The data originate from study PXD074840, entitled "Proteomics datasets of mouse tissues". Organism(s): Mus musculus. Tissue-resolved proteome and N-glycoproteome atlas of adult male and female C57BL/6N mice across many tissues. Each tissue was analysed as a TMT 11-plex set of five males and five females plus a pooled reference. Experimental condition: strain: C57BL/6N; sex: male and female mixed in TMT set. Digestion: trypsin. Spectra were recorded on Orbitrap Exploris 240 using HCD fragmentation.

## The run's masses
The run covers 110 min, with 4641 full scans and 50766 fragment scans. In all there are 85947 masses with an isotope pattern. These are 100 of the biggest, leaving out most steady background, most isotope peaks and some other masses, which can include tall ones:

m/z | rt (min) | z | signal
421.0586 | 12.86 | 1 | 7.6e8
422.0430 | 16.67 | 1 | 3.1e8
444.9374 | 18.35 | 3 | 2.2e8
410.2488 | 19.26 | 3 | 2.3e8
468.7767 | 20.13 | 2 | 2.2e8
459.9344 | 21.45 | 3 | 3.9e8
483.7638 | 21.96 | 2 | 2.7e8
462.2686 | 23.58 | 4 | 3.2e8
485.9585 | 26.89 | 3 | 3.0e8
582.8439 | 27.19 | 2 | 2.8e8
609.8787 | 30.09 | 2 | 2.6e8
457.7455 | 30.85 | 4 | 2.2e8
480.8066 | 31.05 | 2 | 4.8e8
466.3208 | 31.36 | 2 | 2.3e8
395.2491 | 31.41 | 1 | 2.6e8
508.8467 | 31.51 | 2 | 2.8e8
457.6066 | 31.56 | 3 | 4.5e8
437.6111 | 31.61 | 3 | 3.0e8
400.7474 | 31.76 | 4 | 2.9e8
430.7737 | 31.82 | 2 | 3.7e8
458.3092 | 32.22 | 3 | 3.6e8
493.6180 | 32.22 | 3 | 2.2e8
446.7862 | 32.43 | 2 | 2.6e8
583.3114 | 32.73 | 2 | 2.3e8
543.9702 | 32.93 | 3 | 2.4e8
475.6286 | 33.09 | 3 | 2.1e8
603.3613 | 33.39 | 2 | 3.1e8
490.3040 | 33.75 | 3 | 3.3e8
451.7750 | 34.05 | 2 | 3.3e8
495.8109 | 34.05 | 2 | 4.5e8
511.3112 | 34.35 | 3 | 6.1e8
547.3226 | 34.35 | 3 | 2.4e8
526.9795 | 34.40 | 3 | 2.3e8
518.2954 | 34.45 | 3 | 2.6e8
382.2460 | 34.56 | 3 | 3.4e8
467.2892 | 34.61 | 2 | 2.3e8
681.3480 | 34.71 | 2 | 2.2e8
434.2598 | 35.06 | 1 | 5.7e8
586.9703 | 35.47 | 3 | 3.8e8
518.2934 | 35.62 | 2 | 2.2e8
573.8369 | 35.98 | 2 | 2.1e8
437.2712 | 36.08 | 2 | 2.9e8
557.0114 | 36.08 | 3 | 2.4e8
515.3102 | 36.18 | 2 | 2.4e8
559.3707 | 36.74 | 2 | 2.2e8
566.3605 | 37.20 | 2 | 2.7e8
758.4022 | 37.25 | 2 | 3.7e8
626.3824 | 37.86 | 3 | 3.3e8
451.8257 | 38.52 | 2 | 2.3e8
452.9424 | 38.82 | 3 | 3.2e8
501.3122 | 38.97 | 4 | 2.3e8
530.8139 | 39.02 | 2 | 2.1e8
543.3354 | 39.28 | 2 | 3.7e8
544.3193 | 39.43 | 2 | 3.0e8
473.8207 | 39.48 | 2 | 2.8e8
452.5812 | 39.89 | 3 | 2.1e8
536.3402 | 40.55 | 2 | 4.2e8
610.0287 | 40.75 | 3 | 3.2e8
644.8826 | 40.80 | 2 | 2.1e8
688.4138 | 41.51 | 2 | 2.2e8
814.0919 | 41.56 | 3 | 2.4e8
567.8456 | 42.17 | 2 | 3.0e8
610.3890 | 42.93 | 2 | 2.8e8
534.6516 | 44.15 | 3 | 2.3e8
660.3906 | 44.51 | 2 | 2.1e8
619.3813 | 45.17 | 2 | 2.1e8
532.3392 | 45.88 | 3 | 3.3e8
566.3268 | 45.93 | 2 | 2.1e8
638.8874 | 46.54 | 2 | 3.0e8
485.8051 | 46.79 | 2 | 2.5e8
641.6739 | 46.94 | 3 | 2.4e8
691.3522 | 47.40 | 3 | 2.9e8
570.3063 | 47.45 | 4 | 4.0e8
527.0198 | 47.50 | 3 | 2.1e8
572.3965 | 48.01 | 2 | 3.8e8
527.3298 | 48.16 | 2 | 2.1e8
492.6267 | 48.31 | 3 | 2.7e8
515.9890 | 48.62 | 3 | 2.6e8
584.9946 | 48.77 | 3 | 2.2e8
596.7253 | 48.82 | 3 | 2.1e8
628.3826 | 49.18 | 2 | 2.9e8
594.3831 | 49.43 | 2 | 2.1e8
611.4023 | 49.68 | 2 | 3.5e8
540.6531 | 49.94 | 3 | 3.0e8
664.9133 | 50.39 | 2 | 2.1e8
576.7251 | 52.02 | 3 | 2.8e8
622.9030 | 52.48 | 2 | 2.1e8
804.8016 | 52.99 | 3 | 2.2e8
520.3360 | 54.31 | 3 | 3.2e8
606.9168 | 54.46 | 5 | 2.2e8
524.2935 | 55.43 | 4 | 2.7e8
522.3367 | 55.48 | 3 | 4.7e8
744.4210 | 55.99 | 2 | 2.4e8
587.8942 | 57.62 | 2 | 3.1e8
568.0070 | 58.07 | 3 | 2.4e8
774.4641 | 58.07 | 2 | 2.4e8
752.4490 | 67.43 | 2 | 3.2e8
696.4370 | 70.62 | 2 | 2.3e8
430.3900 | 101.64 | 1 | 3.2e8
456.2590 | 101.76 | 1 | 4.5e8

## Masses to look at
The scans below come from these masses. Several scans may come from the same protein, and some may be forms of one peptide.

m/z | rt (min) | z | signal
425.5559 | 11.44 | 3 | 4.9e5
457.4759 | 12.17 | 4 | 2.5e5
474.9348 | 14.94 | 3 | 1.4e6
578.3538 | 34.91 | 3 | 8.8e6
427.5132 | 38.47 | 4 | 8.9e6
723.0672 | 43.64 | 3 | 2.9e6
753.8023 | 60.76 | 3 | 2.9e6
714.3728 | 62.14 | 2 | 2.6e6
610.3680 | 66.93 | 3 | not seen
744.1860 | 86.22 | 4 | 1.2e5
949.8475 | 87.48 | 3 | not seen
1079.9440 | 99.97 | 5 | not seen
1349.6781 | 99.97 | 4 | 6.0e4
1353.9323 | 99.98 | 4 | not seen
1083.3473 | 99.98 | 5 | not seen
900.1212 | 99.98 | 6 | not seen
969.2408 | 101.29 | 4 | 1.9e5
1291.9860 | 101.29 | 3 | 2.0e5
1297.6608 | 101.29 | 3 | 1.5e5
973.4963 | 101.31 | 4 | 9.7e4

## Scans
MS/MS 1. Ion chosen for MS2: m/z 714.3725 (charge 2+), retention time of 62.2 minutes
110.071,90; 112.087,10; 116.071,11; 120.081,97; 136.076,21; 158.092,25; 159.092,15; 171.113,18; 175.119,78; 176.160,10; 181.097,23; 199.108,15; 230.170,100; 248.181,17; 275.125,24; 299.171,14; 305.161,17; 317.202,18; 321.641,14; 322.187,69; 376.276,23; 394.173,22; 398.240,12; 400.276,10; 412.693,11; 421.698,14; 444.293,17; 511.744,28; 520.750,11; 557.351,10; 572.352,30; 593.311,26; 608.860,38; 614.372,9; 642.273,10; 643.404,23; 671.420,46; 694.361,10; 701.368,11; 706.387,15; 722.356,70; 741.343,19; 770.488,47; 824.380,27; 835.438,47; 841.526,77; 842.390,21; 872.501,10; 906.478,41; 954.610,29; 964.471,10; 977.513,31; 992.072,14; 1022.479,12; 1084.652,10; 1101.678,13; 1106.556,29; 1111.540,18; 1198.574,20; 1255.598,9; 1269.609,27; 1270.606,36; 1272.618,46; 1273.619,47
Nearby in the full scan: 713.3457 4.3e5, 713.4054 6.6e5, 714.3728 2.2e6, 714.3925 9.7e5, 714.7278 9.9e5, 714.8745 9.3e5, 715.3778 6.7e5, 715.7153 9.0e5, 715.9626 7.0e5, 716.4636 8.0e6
Shortlist:
1. (tmt)-SFEEIAAEFR: 0.99
From: Solute carrier family 2, facilitated glucose transporter member 2 (Slc2a2, P14246)
Fragment annotation: imm(R-NH3) (112.087) | imm(F) (120.081) | y1-NH3+ (158.092) | y1+ (175.119) | intact tag (230.170) | y2-NH3+ (305.161) | b1+ (317.202) | y2+ (322.187) | b3+ (593.311) | a4+ (694.361) | y6+ (706.387) | b4+ (722.356) | b5+ (835.438) | b6+ (906.478) | y8+ (964.471) | b7+ (977.513) | b8+ (1106.556) | y9+ (1111.540)

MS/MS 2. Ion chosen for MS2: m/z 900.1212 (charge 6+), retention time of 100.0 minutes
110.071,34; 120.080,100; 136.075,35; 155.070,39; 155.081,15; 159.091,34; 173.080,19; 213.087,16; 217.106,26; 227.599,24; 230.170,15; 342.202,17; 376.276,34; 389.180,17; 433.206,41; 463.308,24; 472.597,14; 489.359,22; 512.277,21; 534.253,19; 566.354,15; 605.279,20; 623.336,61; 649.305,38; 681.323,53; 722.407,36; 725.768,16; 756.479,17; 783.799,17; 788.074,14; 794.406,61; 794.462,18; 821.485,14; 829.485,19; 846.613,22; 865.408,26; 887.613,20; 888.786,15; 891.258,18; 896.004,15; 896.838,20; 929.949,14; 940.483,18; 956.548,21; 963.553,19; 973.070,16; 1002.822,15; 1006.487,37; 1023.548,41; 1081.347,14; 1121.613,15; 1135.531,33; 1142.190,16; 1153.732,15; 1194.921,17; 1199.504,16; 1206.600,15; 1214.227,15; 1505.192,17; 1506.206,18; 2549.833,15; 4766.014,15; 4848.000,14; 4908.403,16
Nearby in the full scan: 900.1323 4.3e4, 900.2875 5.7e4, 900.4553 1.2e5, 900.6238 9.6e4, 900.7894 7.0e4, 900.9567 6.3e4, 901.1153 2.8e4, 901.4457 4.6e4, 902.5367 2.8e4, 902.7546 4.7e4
Shortlist:
1. (tmt)-GC(cam)SFLPDPYQK(tmt)QC(cam)DDFVAEYEPLLLEILVEVMDPGFVC(cam)SK(tmt): 0.90
From: Prosaposin (Psap, Q61207)
Fragment annotation: imm(F) (120.080) | imm(Y) (136.075) | intact tag (230.170) | internal-LVE (342.202) | y1+ (376.276) | internal-PYQ (389.180) | internal-DFVA (433.206) | y2+ (463.308) | y7++ (512.277) | b3+ (534.253) | internal-PLLLE (566.354) | y3+ (623.336) | b4+ (681.323) | y4+ (722.407) | b5+ (794.406) | b12++ (940.483) | b7+ (1006.487) | y7+ (1023.548) | b15++ (1135.531)

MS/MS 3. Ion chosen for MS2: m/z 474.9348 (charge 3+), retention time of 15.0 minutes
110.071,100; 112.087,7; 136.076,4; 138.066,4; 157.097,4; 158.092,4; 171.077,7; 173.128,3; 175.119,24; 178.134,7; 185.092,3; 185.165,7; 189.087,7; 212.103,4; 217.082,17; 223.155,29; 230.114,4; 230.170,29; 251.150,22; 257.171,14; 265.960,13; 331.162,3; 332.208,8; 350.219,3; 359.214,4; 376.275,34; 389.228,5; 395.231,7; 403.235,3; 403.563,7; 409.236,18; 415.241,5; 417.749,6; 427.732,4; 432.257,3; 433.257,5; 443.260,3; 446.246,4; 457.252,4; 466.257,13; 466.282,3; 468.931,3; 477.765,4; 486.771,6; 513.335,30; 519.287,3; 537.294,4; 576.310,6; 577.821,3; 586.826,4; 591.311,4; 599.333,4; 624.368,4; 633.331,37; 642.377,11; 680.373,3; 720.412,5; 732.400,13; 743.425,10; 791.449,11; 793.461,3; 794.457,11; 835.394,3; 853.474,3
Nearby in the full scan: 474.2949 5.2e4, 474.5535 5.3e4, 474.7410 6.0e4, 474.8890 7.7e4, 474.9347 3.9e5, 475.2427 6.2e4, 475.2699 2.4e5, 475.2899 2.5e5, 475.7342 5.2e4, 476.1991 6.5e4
Shortlist:
1. HLVTTQTEHK(tmt): 0.99
From: Cysteine desulfurase (Nfs1, Q9Z1J3)
Fragment annotation: imm(H) (110.071) | internal-TQ-H2O (212.103) | a2+ (223.155) | internal-TQ (230.114) | intact tag (230.170) | b2+ (251.150) | y2++ (257.171) | internal-TTQ (331.162) | b3-H2O+ (332.208) | b3+ (350.219) | y1+ (376.275) | y5-NH3++ (427.732) | b4-H2O+ (433.257) | parent-H2O+++ (468.931) | y6-H2O++ (477.765) | y6++ (486.771) | y2+ (513.335) | y7++ (537.294) | y8-H2O++ (577.821) | y8++ (586.826) | y3-H2O+ (624.368) | y3+ (642.377) | b6+ (680.373) | y4+ (743.425) | y5-H2O+ (853.474)

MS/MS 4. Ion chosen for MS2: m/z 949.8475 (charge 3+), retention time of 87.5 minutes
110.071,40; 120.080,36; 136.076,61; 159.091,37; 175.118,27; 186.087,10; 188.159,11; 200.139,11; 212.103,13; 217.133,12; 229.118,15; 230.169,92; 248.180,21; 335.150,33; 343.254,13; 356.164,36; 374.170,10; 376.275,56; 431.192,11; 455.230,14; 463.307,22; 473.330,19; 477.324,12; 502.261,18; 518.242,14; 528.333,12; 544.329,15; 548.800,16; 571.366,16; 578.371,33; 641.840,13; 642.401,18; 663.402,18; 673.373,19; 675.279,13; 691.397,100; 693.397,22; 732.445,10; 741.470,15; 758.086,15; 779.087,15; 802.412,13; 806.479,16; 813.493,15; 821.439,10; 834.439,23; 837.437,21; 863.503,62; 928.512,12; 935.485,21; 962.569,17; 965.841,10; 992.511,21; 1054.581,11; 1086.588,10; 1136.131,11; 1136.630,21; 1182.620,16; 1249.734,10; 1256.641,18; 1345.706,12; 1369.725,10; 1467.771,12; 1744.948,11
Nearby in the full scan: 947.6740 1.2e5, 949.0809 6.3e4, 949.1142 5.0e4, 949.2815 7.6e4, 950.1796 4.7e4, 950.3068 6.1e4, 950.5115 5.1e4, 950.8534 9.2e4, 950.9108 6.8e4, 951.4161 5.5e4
Shortlist:
1. (tmt)-LQFSYVEC(cam)LLYSFHQ(deam)LGRK(tmt): 0.15
2. (tmt)-ILDIGLAYVNHLVERGEYDMAAR: 0.10
3. other: 0.75
From: Apoptosis inhibitor 5 (Api5, O35841), if the peptide is right
Fragment annotation (top candidate): imm(H) (110.071) | imm(F) (120.080) | imm(Y) (136.076) | intact tag (230.169) | b1+ (343.254) | y1+ (376.275) | b8+ (1256.641) | b9+ (1369.725)

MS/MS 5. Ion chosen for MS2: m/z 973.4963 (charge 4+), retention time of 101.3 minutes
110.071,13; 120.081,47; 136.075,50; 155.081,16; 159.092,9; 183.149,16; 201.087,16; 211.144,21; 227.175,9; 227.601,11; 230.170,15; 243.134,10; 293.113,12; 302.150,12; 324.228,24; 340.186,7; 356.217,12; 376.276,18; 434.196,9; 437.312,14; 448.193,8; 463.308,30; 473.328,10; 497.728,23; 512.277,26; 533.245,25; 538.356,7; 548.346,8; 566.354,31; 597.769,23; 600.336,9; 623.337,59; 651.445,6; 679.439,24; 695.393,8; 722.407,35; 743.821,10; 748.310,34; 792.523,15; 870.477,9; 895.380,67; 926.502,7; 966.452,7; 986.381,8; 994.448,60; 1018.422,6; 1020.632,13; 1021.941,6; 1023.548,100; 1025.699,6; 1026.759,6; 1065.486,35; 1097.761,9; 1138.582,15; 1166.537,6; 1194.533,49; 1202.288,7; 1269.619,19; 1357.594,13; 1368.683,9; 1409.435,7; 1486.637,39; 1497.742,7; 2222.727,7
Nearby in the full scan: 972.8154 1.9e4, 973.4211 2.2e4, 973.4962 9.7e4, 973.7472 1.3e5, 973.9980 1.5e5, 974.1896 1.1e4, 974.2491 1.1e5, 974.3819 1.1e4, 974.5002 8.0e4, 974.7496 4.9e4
Shortlist:
1. (tmt)-QC(cam)DDFVAEYEP(ox)LLLEILVEVMDPGFVC(cam)SK(tmt) isolated at M+1: 0.75
2. (tmt)-QC(cam)DDFVAEYEPLLLEILVEVM(ox)DPGFVC(cam)SK(tmt) isolated at M+1: 0.10
Positional isomers that this scan does not fully resolve.
From: Prosaposin (Psap, Q61207)
Fragment annotation (top candidate): imm(F) (120.081) | imm(Y) (136.075) | internal-PG (155.081) | internal-AE (201.087) | internal-LL (227.175) | intact tag (230.170) | internal-LE (243.134) | internal-EY (293.113) | internal-PGF (302.150) | internal-LLE (356.217) | y1+ (376.276) | y2+ (463.308) | y7++ (512.277) | y3+ (623.337) | y4+ (722.407) | b4+ (748.310) | b5+ (895.380) | y6+ (926.502) | a6+ (966.452) | b6+ (994.448) | y7+ (1023.548) | b7+ (1065.486) | y8+ (1138.582) | a8+ (1166.537) | b8+ (1194.533) | y9+ (1269.619) | b9+ (1357.594) | y10+ (1368.683) | b10+ (1486.637) | y11+ (1497.742)

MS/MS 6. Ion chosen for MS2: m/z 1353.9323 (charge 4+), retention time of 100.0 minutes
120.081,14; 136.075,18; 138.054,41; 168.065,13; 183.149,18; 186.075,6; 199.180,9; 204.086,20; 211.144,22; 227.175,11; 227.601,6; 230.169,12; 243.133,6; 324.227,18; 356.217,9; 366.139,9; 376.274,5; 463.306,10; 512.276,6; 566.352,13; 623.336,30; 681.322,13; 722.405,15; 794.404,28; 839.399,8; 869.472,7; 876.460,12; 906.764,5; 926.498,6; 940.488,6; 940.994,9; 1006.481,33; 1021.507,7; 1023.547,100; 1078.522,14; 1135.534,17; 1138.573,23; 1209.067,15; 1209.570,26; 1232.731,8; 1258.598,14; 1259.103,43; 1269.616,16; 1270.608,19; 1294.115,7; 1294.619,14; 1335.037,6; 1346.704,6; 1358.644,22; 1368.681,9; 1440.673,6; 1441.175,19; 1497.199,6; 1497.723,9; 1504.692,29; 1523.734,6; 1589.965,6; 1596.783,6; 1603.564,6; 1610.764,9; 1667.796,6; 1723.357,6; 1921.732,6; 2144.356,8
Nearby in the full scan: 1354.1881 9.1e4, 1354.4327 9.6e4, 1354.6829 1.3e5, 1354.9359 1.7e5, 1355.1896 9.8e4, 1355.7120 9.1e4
Shortlist:
1. (tmt)-GC(cam)SFLPDPYQK(tmt)QC(cam)DDFVAEYEP(ox)LLLEILVEVMDPGFVC(cam)SK(tmt) isolated at M+1: 0.98
From: Prosaposin (Psap, Q61207)
Fragment annotation: imm(F) (120.081) | imm(Y) (136.075) | internal-LP-CO (183.149) | internal-LL-CO (199.180) | internal-LP (211.144) | internal-LL (227.175) | intact tag (230.169) | internal-LE (243.133) | internal-LLE (356.217) | y1+ (376.274) | y2+ (463.306) | y7++ (512.276) | y3+ (623.336) | b4+ (681.322) | y4+ (722.405) | b5+ (794.404) | y5+ (869.472) | b11++ (876.460) | y6+ (926.498) | b12++ (940.488) | b12++ M+1 (940.994) | b7+ (1006.481) | y7+ (1023.547) | b15++ (1135.534) | y8+ (1138.573) | b16++ (1209.067) | b16++ M+1 (1209.570) | b17++ (1258.598) | b17++ M+1 (1259.103) | y9+ (1269.616) | b18++ (1294.115) | b18++ M+1 (1294.619) | b19++ (1358.644) | y10+ (1368.681) | y11+ (1497.723) | b21++ (1504.692) | y12+ (1596.783)

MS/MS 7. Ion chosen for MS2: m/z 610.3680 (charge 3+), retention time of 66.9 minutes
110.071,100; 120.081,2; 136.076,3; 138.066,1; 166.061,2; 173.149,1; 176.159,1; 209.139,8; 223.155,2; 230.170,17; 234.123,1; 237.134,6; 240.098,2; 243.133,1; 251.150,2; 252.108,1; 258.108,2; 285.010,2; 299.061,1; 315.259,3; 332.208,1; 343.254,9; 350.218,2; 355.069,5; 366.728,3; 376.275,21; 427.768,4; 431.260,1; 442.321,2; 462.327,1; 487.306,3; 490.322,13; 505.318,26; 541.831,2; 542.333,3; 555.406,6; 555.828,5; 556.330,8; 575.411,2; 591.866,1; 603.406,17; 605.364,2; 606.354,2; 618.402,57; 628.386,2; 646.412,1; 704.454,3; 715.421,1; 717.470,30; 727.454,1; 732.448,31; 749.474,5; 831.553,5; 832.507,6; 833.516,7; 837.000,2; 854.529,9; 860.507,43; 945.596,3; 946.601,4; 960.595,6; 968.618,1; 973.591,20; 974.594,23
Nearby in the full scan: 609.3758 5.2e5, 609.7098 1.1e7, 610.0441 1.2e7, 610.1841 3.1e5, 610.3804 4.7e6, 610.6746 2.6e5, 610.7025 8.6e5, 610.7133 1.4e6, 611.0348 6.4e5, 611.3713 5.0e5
Shortlist:
1. (tmt)-LVLYLEHNLEK(tmt): 0.99
From: Prosaposin (Psap, Q61207)
Fragment annotation: imm(H) (110.071) | imm(Y) (136.076) | intact tag (230.170) | internal-LE (243.133) | internal-HN (252.108) | a1+ (315.259) | b1+ (343.254) | y4++ (366.728) | y1+ (376.275) | b2+ (442.321) | y2-H2O+ (487.306) | y2+ (505.318) | b3+ (555.406) | b8++ (606.354) | y3+ (618.402) | y4-NH3+ (715.421) | y4+ (732.448) | b5+ (831.553) | b6+ (960.595)
Probably co-isolated: (tmt)-LFLEQIHVLEK(tmt) (3+, m/z 609.71): b2+ (490.322) | b3+ (603.406) | y4+ (717.470) | y5+ (854.529) | b5+ (860.507) | b6+ (973.591)

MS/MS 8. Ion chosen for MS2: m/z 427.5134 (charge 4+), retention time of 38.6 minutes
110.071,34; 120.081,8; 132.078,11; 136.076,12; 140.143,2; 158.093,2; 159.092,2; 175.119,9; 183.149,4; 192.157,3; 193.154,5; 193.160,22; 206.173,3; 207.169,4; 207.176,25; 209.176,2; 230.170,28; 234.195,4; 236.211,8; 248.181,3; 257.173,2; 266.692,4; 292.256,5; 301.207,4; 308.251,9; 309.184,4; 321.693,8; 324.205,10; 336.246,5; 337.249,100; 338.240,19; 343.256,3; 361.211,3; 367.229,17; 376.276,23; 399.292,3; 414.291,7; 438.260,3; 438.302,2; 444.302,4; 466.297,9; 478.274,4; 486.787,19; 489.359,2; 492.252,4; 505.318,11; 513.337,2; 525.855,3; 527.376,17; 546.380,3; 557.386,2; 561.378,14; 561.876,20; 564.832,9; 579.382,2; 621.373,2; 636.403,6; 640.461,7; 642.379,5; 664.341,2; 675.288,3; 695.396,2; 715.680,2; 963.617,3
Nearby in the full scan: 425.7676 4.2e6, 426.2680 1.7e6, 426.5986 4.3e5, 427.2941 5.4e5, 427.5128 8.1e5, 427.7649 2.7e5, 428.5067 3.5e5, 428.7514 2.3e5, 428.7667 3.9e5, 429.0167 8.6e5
Shortlist:
1. (tmt)-HVLGVPLDDRK(tmt): 0.99
From: Solute carrier family 2, facilitated glucose transporter member 2 (Slc2a2, P14246)
Fragment annotation: imm(H) (110.071) | intact tag (230.170) | y2++ (266.692) | y3++ (324.205) | b1+ (367.229) | y1+ (376.276) | y5++ (438.260) | a2+ (438.302) | b2+ (466.297) | y6-NH3++ (478.274) | y6++ (486.787) | y8++ (564.832) | b3+ (579.382) | y9++ (621.373) | b4+ (636.403)

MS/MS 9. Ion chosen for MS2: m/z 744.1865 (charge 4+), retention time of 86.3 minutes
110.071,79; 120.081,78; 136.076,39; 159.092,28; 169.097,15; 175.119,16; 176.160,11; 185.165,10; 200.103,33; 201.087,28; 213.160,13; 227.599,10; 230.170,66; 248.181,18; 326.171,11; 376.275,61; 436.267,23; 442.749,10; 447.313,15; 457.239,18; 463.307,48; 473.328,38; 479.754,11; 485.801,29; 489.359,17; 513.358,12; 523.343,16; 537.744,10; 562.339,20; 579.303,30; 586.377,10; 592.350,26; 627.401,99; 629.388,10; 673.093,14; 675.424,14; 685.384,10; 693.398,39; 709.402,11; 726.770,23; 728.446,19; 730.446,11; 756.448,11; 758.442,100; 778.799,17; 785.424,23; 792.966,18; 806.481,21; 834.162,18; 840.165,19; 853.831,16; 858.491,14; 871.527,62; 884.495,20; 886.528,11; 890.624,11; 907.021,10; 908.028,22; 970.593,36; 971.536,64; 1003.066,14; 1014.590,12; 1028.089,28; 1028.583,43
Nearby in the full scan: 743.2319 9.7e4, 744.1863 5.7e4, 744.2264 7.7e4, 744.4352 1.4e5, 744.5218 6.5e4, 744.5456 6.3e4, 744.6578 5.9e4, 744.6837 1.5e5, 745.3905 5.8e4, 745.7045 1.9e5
Shortlist:
1. (tmt)-TLPDEVLTK(tmt)EVEELILTESK(tmt): 0.99
From: Apoptosis inhibitor 5 (Api5, O35841)
Fragment annotation: intact tag (230.170) | internal-LPD (326.171) | y1+ (376.275) | y2+ (463.307) | a3+ (513.358) | b3-H2O+ (523.343) | internal-K(tmt)EV (586.377) | y3+ (592.350) | y4+ (693.398) | b9++ (728.446) | y15+++ (730.446) | b5+ (785.424) | b10++ (792.966) | y5+ (806.481) | b6+ (884.495) | b12++ (907.021) | b13++ (971.536) | b14++ (1028.089) | b14++ M+1 (1028.583)

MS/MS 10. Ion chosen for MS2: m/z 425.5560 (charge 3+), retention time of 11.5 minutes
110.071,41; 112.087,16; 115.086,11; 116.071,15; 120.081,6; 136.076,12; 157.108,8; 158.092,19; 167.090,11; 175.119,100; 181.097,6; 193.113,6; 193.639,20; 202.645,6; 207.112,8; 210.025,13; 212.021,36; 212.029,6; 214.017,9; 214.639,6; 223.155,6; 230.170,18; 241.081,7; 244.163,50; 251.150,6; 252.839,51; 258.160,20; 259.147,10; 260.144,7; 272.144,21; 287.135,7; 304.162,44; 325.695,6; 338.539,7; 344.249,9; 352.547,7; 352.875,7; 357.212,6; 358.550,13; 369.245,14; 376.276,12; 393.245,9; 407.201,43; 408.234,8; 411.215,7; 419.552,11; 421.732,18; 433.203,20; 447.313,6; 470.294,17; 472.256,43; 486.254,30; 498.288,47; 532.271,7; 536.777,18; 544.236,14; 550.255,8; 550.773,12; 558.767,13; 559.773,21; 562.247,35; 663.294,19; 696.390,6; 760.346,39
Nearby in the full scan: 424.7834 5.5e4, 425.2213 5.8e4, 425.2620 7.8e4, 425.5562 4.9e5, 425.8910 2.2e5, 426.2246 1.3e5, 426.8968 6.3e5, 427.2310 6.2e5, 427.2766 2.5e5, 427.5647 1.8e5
Shortlist:
1. (tmt)-REPTEEER: 0.99
From: Eukaryotic translation initiation factor 4H (Eif4h, Q9WUK2)
Fragment annotation: imm(R-NH3) (112.087) | y1-H2O+ (157.108) | y1-NH3+ (158.092) | y1+ (175.119) | b1++ (193.639) | intact tag (230.170) | b2++ (258.160) | y2-NH3+ (287.135) | y2+ (304.162) | b4++ (357.212) | parent-H2O+++ (419.552) | b5++ (421.732) | y3+ (433.203) | b6++ (486.254) | b2-NH3+ (498.288) | y4-H2O+ (544.236) | b7++ (550.773) | y4+ (562.247) | y5+ (663.294) | b4-NH3+ (696.390) | y6+ (760.346)

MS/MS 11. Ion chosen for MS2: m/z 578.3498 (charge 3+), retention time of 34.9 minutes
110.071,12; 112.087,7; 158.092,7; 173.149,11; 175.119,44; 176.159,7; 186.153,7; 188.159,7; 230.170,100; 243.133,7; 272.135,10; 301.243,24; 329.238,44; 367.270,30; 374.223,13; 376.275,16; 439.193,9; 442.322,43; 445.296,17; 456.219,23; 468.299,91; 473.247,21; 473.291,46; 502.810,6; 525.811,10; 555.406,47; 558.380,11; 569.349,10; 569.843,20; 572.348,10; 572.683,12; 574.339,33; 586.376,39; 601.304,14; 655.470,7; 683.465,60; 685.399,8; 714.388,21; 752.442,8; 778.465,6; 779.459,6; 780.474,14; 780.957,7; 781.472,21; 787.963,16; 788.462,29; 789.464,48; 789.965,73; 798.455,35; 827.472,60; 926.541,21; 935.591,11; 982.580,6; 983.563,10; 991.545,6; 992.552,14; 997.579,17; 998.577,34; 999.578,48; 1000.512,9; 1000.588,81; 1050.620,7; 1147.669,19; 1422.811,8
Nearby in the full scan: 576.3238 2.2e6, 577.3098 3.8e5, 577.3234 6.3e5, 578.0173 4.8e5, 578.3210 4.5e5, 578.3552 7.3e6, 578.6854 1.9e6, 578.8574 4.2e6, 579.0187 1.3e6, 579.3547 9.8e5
Shortlist: unidentified

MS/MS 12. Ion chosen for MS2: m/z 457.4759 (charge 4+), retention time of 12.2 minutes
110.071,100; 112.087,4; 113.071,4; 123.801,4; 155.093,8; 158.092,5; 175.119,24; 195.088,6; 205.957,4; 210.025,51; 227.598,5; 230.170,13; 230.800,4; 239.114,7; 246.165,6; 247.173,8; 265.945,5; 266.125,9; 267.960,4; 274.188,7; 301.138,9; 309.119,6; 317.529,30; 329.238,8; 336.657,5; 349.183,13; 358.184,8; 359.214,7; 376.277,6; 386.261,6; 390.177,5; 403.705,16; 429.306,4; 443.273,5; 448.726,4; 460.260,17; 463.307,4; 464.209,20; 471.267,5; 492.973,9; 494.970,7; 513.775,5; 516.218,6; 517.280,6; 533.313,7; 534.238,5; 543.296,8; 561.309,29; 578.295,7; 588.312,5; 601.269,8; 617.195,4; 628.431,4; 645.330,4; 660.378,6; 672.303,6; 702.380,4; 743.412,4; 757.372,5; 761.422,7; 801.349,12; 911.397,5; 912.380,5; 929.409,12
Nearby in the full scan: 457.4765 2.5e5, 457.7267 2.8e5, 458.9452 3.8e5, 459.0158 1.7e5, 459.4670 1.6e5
Shortlist:
1. (tmt)-ETTVTHQEAHDSSR: 0.99
From: HCLS1-associated protein X-1 (Hax1, O35387)
Fragment annotation: imm(H) (110.071) | imm(R-NH3) (112.087) | y1-NH3+ (158.092) | y1+ (175.119) | intact tag (230.170) | internal-TH (239.114) | internal-HQ (266.125) | y5++ (301.138) | y6++ (336.657) | y3+ (349.183) | b1+ (359.214) | b2+ (460.260) | y4+ (464.209) | b7++ (513.775) | a3+ (533.313) | b3-H2O+ (543.296) | b3+ (561.309) | b8++ (578.295) | y5+ (601.269) | b4+ (660.378) | y6+ (672.303) | b5-H2O+ (743.412) | b5+ (761.422) | y7+ (801.349) | y8-H2O+ (911.397) | y8-NH3+ (912.380) | y8+ (929.409)

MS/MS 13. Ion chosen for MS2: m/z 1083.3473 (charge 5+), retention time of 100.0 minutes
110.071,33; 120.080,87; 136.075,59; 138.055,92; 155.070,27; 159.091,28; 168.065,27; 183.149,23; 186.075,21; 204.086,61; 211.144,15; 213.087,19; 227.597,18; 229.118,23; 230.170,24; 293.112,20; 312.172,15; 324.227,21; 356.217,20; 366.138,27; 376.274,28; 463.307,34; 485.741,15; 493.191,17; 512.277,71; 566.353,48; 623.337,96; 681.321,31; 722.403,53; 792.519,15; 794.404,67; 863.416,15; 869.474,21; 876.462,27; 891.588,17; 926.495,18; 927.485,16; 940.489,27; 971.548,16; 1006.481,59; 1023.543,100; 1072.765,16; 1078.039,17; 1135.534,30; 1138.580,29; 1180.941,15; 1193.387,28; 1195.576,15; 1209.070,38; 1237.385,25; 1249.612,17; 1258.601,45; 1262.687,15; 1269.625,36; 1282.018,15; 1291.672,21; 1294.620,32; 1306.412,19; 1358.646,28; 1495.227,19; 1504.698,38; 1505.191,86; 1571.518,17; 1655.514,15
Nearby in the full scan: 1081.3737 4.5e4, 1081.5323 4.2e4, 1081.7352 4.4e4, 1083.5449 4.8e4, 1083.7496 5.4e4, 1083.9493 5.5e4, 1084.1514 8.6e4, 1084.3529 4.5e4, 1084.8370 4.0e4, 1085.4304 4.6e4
Shortlist:
1. (tmt)-GC(cam)SFLPDPYQK(tmt)QC(cam)DDFVAEYEPLLLEILVEVM(ox)DPGFVC(cam)SK(tmt) isolated at M+1: 0.80
2. (tmt)-GC(cam)SFLPDPYQK(tmt)QC(cam)DDFVAEYEP(ox)LLLEILVEVMDPGFVC(cam)SK(tmt) isolated at M+1: 0.10
Positional isomers that this scan does not fully resolve.
From: Prosaposin (Psap, Q61207)
Fragment annotation (top candidate): imm(F) (120.080) | imm(Y) (136.075) | internal-LP-CO (183.149) | internal-LP (211.144) | internal-PD (213.087) | internal-VE (229.118) | intact tag (230.170) | internal-EY (293.112) | y3++ (312.172) | internal-PLL (324.227) | internal-LLE (356.217) | y1+ (376.274) | y2+ (463.307) | internal-AEYE (493.191) | y7++ (512.277) | internal-PLLLE (566.353) | y3+ (623.337) | b4+ (681.321) | y4+ (722.403) | b5+ (794.404) | y5+ (869.474) | b11++ (876.462) | y6+ (926.495) | b12++ (940.489) | b7+ (1006.481) | y7+ (1023.543) | b15++ (1135.534) | y8+ (1138.580) | b16++ (1209.070) | b17++ (1258.601) | b19++ (1358.646) | b21++ (1504.698) | b21++ M+1 (1505.191)

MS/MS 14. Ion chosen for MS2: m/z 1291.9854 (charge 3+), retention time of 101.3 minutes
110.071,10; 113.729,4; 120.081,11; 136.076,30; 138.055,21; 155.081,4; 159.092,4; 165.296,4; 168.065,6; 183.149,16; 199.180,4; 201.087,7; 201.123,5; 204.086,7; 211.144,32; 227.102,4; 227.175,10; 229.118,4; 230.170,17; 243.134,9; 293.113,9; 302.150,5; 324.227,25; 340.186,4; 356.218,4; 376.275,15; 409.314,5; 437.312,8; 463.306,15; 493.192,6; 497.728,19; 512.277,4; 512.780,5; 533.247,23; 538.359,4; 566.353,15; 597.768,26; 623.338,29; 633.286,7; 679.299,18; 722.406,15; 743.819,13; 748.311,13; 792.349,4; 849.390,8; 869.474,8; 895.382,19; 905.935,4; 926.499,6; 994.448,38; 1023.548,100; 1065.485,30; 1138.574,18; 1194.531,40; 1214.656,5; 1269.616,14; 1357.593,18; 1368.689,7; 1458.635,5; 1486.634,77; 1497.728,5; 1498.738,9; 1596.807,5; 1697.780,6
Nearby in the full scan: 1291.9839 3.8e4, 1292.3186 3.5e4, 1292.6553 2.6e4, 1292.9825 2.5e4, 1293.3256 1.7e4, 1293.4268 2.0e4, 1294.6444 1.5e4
Against scan 2, the neutral mass is about 1521.75 Da lighter. Shared peaks include that scan's y1+, y2+, y3+, y4+, y7+ and y7++.
Shortlist:
1. (tmt)-QC(cam)DDFVAEYEPLLLEILVEVMDPGFVC(cam)SK(tmt): 0.99
From: Prosaposin (Psap, Q61207)
Fragment annotation: imm(F) (120.081) | imm(Y) (136.076) | internal-PG (155.081) | internal-PL-CO (183.149) | internal-LL-CO (199.180) | internal-AE (201.087) | internal-VE-CO (201.123) | internal-PL (211.144) | internal-EP (227.102) | internal-LL (227.175) | internal-VE (229.118) | intact tag (230.170) | internal-LE (243.134) | internal-EY (293.113) | internal-PGF (302.150) | internal-PLL (324.227) | internal-EPL (340.186) | internal-LLE (356.218) | y1+ (376.275) | internal-PLLL (437.312) | y2+ (463.306) | internal-AEYE (493.192) | y7++ (512.277) | y7++ M+1 (512.780) | internal-PLLLE (566.353) | y3+ (623.338) | b3+ (633.286) | y4+ (722.406) | b4+ (748.311) | y5+ (869.474) | b5+ (895.382) | y6+ (926.499) | b6+ (994.448) | y7+ (1023.548) | b7+ (1065.485) | y8+ (1138.574) | b8+ (1194.531) | y9+ (1269.616) | b9+ (1357.593) | y10+ (1368.689) | a10+ (1458.635) | b10+ (1486.634) | y11+ (1497.728) | y12+ (1596.807)

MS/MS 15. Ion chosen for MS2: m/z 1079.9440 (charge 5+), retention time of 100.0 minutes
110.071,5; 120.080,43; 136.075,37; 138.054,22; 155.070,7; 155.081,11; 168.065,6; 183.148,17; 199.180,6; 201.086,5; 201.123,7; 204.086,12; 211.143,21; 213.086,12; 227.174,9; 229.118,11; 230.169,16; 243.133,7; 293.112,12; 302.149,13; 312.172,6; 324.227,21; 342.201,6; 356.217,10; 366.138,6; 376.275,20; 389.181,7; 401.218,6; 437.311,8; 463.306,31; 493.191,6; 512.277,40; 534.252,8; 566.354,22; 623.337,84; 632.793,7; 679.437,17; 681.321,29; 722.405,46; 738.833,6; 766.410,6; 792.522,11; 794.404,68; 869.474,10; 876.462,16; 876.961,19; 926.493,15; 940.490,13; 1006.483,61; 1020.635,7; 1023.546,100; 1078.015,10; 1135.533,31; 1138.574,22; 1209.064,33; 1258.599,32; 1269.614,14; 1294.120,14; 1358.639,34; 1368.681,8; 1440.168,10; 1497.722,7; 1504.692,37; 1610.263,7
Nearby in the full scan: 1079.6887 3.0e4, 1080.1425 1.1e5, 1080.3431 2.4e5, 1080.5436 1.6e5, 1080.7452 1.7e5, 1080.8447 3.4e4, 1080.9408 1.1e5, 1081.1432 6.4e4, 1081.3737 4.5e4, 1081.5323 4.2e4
Same neutral mass as scan 2, in a different charge state and at about the same time. Recurring here: scan 2's b12++, b15++, y1+, y2+, y3+, y4+, y7+ and y7++.
Shortlist:
1. (tmt)-GC(cam)SFLPDPYQK(tmt)QC(cam)DDFVAEYEPLLLEILVEVMDPGFVC(cam)SK(tmt): 0.99
From: Prosaposin (Psap, Q61207)
Fragment annotation: imm(F) (120.080) | imm(Y) (136.075) | internal-PG (155.081) | internal-LP-CO (183.148) | internal-LL-CO (199.180) | internal-AE (201.086) | internal-VE-CO (201.123) | internal-LP (211.143) | internal-PD (213.086) | internal-LL (227.174) | internal-VE (229.118) | intact tag (230.169) | internal-LE (243.133) | internal-EY (293.112) | internal-PGF (302.149) | y3++ (312.172) | internal-PLL (324.227) | internal-LVE (342.201) | internal-LLE (356.217) | y1+ (376.275) | internal-PYQ (389.181) | internal-PGFV (401.218) | internal-PLLL (437.311) | y2+ (463.306) | internal-AEYE (493.191) | y7++ (512.277) | b3+ (534.252) | internal-PLLLE (566.354) | y3+ (623.337) | internal-PLLLEI (679.437) | b4+ (681.321) | y4+ (722.405) | a5+ (766.410) | b5+ (794.404) | y5+ (869.474) | b11++ (876.462) | b11++ M+1 (876.961) | y6+ (926.493) | b12++ (940.490) | b7+ (1006.483) | y7+ (1023.546) | b14++ (1078.015) | b15++ (1135.533) | y8+ (1138.574) | b16++ (1209.064) | b17++ (1258.599) | y9+ (1269.614) | b18++ (1294.120) | b19++ (1358.639) | y10+ (1368.681) | b20++ (1440.168) | y11+ (1497.722) | b21++ (1504.692)

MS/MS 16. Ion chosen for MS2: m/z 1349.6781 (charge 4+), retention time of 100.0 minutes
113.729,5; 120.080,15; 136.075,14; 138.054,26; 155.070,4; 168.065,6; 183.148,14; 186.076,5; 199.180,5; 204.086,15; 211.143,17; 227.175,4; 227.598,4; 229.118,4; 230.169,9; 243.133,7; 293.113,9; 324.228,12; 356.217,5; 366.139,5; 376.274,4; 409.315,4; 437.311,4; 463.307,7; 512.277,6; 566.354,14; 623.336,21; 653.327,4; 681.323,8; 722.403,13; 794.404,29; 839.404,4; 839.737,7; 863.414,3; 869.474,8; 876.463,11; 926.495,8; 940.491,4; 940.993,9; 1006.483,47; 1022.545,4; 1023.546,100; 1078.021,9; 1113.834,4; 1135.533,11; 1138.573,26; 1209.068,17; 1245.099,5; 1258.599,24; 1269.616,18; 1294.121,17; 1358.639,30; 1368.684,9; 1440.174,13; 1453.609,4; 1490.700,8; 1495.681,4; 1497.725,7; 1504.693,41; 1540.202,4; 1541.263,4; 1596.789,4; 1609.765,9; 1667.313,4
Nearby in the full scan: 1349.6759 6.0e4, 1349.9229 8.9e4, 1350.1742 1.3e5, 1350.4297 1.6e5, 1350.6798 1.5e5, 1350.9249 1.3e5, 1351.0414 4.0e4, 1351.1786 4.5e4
The same neutral mass as scan 2, in a different charge state and at about the same time. Shared peaks include that scan's b12++, b15++, y1+, y2+, y3+, y4+, y7+ and y7++.
Shortlist:
1. (tmt)-GC(cam)SFLPDPYQK(tmt)QC(cam)DDFVAEYEPLLLEILVEVMDPGFVC(cam)SK(tmt): 0.99
From: Prosaposin (Psap, Q61207)
Fragment annotation: imm(F) (120.080) | imm(Y) (136.075) | internal-LP-CO (183.148) | internal-LL-CO (199.180) | internal-LP (211.143) | internal-LL (227.175) | internal-VE (229.118) | intact tag (230.169) | internal-LE (243.133) | internal-EY (293.113) | internal-PLL (324.228) | internal-LLE (356.217) | y1+ (376.274) | internal-PLLL (437.311) | y2+ (463.307) | y7++ (512.277) | internal-PLLLE (566.354) | y3+ (623.336) | a4+ (653.327) | b4+ (681.323) | y4+ (722.403) | b5+ (794.404) | y5+ (869.474) | b11++ (876.463) | y6+ (926.495) | b12++ (940.491) | b7+ (1006.483) | y7+ (1023.546) | b14++ (1078.021) | b15++ (1135.533) | y8+ (1138.573) | b16++ (1209.068) | b17++ (1258.599) | y9+ (1269.616) | b18++ (1294.121) | b19++ (1358.639) | y10+ (1368.684) | b20++ (1440.174) | b21-H2O++ (1495.681) | y11+ (1497.725) | b21++ (1504.693) | y12+ (1596.789) | b23++ (1609.765)

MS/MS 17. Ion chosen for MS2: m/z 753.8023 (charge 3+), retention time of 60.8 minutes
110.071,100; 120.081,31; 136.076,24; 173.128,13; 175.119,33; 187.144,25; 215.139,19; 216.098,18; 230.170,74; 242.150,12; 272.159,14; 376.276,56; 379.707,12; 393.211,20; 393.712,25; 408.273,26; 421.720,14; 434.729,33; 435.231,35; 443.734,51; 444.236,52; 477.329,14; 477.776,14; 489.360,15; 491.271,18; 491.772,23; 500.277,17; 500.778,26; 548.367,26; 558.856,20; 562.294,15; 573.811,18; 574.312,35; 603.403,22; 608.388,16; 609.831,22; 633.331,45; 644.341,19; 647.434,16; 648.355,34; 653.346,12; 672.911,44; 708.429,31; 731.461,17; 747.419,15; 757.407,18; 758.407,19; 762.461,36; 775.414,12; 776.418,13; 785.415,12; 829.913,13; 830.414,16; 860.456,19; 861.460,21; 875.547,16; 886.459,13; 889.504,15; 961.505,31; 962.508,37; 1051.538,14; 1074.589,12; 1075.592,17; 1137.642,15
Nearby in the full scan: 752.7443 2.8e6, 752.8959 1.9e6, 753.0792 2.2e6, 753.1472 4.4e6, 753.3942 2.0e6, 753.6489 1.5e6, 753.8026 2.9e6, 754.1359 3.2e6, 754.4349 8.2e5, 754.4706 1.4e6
Shortlist:
1. (tmt)-IK(tmt)DLSTVEALQNLK(tmt): 0.99
From: Acidic leucine-rich nuclear phosphoprotein 32 family member E (Anp32e, P97822)
Fragment annotation: intact tag (230.170) | y1+ (376.276) | b3++ (408.273) | y2+ (489.360) | b6++ (558.856) | y3+ (603.403) | b7++ (608.388) | b8++ (672.911) | b9++ (708.429) | y4+ (731.461)
Probably co-isolated: (tmt)-FAAEHTIFASNTSSLQITNIANATTR (4+, m/z 752.90): y1+ (175.119) | y5+ (562.294) | y6+ (633.331) | b4+ (648.355) | b5+ (785.415) | y8+ (860.456) | b6+ (886.459) | y9+ (961.505) | y10+ (1074.589)

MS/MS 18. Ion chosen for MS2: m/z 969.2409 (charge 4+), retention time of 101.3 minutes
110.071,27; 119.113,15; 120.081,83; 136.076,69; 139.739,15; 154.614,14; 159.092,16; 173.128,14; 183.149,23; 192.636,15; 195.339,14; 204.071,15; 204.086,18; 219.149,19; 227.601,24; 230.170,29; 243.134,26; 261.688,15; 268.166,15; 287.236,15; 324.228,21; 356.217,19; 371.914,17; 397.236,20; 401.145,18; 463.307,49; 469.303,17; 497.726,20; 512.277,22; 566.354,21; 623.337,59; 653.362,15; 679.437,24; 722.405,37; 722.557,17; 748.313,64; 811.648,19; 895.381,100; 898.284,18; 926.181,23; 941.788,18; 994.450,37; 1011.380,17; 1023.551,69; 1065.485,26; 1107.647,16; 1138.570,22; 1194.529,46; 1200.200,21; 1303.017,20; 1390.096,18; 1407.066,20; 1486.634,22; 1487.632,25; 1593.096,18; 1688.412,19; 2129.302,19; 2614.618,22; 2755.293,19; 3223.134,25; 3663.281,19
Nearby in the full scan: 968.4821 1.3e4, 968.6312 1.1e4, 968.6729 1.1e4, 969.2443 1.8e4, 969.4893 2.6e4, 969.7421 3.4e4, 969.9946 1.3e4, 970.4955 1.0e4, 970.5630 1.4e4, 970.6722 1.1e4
Same neutral mass as scan 14, at another charge and at about the same time. Recurring here: scan 14's b8+, b10+, y2+, y3+, y4+, y7+, y7++ and y8+.
Shortlist:
1. (tmt)-QC(cam)DDFVAEYEPLLLEILVEVMDPGFVC(cam)SK(tmt): 0.90
From: Prosaposin (Psap, Q61207)
Fragment annotation: imm(F) (120.081) | imm(Y) (136.076) | intact tag (230.170) | internal-LE (243.134) | internal-PLL (324.228) | internal-LLE (356.217) | internal-MDPG (401.145) | y2+ (463.307) | internal-LLLE (469.303) | y7++ (512.277) | internal-PLLLE (566.354) | y3+ (623.337) | internal-PLLLEI (679.437) | y4+ (722.405) | b4+ (748.313) | b5+ (895.381) | b6+ (994.450) | y7+ (1023.551) | b7+ (1065.485) | y8+ (1138.570) | b8+ (1194.529) | b10+ (1486.634) | b10+ M+1 (1487.632)

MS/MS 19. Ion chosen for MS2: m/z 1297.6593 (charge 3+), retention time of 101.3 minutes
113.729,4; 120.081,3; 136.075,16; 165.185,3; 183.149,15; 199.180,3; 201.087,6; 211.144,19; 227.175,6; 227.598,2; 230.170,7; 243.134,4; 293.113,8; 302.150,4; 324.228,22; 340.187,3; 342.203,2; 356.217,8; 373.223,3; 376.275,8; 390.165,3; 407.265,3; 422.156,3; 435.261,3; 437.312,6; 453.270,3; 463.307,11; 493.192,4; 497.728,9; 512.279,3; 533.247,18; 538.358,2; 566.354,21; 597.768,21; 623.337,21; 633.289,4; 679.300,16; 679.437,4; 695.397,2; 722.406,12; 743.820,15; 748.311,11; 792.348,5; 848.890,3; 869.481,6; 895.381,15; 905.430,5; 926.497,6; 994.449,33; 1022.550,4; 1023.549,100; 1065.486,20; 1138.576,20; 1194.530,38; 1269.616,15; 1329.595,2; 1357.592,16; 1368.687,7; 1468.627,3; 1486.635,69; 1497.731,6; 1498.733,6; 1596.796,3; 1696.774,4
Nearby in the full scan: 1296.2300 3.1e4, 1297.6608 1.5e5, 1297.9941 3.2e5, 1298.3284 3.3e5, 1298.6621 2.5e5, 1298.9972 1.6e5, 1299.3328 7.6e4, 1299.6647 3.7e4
Shortlist:
1. (tmt)-QC(cam)DDFVAEYEPLLLEILVEVM(ox)DPGFVC(cam)SK(tmt) isolated at M+1: 0.75
2. (tmt)-QC(cam)DDFVAEYEP(ox)LLLEILVEVMDPGFVC(cam)SK(tmt) isolated at M+1: 0.15
Positional isomers that this scan does not fully resolve.
From: Prosaposin (Psap, Q61207)
Fragment annotation (top candidate): imm(F) (120.081) | imm(Y) (136.075) | internal-PL-CO (183.149) | internal-LL-CO (199.180) | internal-AE (201.087) | internal-PL (211.144) | internal-LL (227.175) | intact tag (230.170) | internal-LE (243.134) | internal-EY (293.113) | internal-PGF (302.150) | internal-PLL (324.228) | internal-EPL (340.187) | internal-LVE (342.203) | internal-LLE (356.217) | y1+ (376.275) | internal-YEP (390.165) | internal-EYE (422.156) | internal-PLLL (437.312) | internal-EPLL (453.270) | y2+ (463.307) | internal-AEYE (493.192) | y7++ (512.279) | internal-PLLLE (566.354) | y3+ (623.337) | b3+ (633.289) | internal-PLLLEI (679.437) | y4+ (722.406) | b4+ (748.311) | y5+ (869.481) | b5+ (895.381) | y6+ (926.497) | b6+ (994.449) | y7+ (1023.549) | b7+ (1065.486) | y8+ (1138.576) | b8+ (1194.530) | a9+ (1329.595) | b9+ (1357.592) | b10-H2O+ (1468.627) | b10+ (1486.635) | b12+ (1696.774)

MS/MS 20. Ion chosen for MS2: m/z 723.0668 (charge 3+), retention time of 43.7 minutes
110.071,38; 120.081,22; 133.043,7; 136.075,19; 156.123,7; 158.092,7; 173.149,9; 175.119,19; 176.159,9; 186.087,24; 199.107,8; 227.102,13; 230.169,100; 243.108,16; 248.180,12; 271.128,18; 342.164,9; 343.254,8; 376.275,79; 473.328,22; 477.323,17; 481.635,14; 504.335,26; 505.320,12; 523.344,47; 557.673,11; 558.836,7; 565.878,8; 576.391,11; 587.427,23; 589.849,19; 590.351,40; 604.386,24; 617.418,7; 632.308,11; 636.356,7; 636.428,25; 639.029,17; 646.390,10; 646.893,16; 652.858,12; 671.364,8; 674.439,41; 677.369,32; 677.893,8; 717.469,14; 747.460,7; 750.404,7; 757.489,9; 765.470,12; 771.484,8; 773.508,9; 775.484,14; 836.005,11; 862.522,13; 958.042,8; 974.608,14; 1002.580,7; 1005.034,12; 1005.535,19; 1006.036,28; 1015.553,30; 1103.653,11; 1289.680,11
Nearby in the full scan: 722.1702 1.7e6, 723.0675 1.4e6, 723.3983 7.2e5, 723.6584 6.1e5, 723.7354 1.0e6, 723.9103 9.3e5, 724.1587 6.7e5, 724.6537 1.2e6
Shortlist:
1. (tmt)-GTEDVTK(tmt)DINEMK(tmt): 0.65
2. other: 0.35
From: Solute carrier family 2, facilitated glucose transporter member 2 (Slc2a2, P14246), if the peptide is right
Fragment annotation: intact tag (230.169) | y1+ (376.275) | b4+ (632.308) | y3+ (636.356) | b8++ (652.858) | y4+ (750.404)

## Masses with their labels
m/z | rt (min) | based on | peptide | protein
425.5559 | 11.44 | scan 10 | (tmt)-REPTEEER | Eif4h
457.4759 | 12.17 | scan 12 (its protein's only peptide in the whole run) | (tmt)-ETTVTHQEAHDSSR | Hax1 (rests on one peptide)
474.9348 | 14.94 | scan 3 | HLVTTQTEHK(tmt) | Nfs1
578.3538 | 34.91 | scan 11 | no label | -
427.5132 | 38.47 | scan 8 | (tmt)-HVLGVPLDDRK(tmt) | Slc2a2
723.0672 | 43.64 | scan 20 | (tmt)-GTEDVTK(tmt)DINEMK(tmt) (uncertain) | Slc2a2, if the peptide is right
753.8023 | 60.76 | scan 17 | (tmt)-IK(tmt)DLSTVEALQNLK(tmt) | Anp32e
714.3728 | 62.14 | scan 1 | (tmt)-SFEEIAAEFR | Slc2a2
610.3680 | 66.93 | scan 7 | (tmt)-LVLYLEHNLEK(tmt) | Psap
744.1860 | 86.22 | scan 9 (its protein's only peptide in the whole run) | (tmt)-TLPDEVLTK(tmt)EVEELILTESK(tmt) | Api5 (rests on one peptide)
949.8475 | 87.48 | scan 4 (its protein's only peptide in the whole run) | (tmt)-LQFSYVEC(cam)LLYSFHQ(deam)LGRK(tmt) (only a guess) | Api5, if the peptide is right (rests on one peptide)
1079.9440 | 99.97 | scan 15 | (tmt)-GC(cam)SFLPDPYQK(tmt)QC(cam)DDFVAEYEPLLLEILVEVMDPGFVC(cam)SK(tmt) | Psap
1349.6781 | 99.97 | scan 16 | (tmt)-GC(cam)SFLPDPYQK(tmt)QC(cam)DDFVAEYEPLLLEILVEVMDPGFVC(cam)SK(tmt) | Psap
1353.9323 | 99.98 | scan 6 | (tmt)-GC(cam)SFLPDPYQK(tmt)QC(cam)DDFVAEYEP(ox)LLLEILVEVMDPGFVC(cam)SK(tmt) isolated at M+1 | Psap
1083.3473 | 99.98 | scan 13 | (tmt)-GC(cam)SFLPDPYQK(tmt)QC(cam)DDFVAEYEPLLLEILVEVM(ox)DPGFVC(cam)SK(tmt) isolated at M+1 (site uncertain) | Psap
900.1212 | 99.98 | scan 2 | (tmt)-GC(cam)SFLPDPYQK(tmt)QC(cam)DDFVAEYEPLLLEILVEVMDPGFVC(cam)SK(tmt) | Psap
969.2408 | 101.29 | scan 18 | (tmt)-QC(cam)DDFVAEYEPLLLEILVEVMDPGFVC(cam)SK(tmt) | Psap
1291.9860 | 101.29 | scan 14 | (tmt)-QC(cam)DDFVAEYEPLLLEILVEVMDPGFVC(cam)SK(tmt) | Psap
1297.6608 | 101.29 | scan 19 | (tmt)-QC(cam)DDFVAEYEPLLLEILVEVM(ox)DPGFVC(cam)SK(tmt) isolated at M+1 (site uncertain) | Psap
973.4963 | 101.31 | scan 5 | (tmt)-QC(cam)DDFVAEYEP(ox)LLLEILVEVMDPGFVC(cam)SK(tmt) isolated at M+1 (site uncertain) | Psap

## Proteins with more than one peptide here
- Scans 1 and 8: 2 peptides of Solute carrier family 2, facilitated glucose transporter member 2 (Slc2a2, P14246). These scans cover residues 44-54 and 490-499 of its 523 residues. Scan 20 may belong here too.
- Scans 2, 5, 6, 7, 13, 14, 15, 16, 18 and 19: 3 peptides of Prosaposin (Psap, Q61207). These scans cover residues 448-458 and 472-511 of its 557 residues.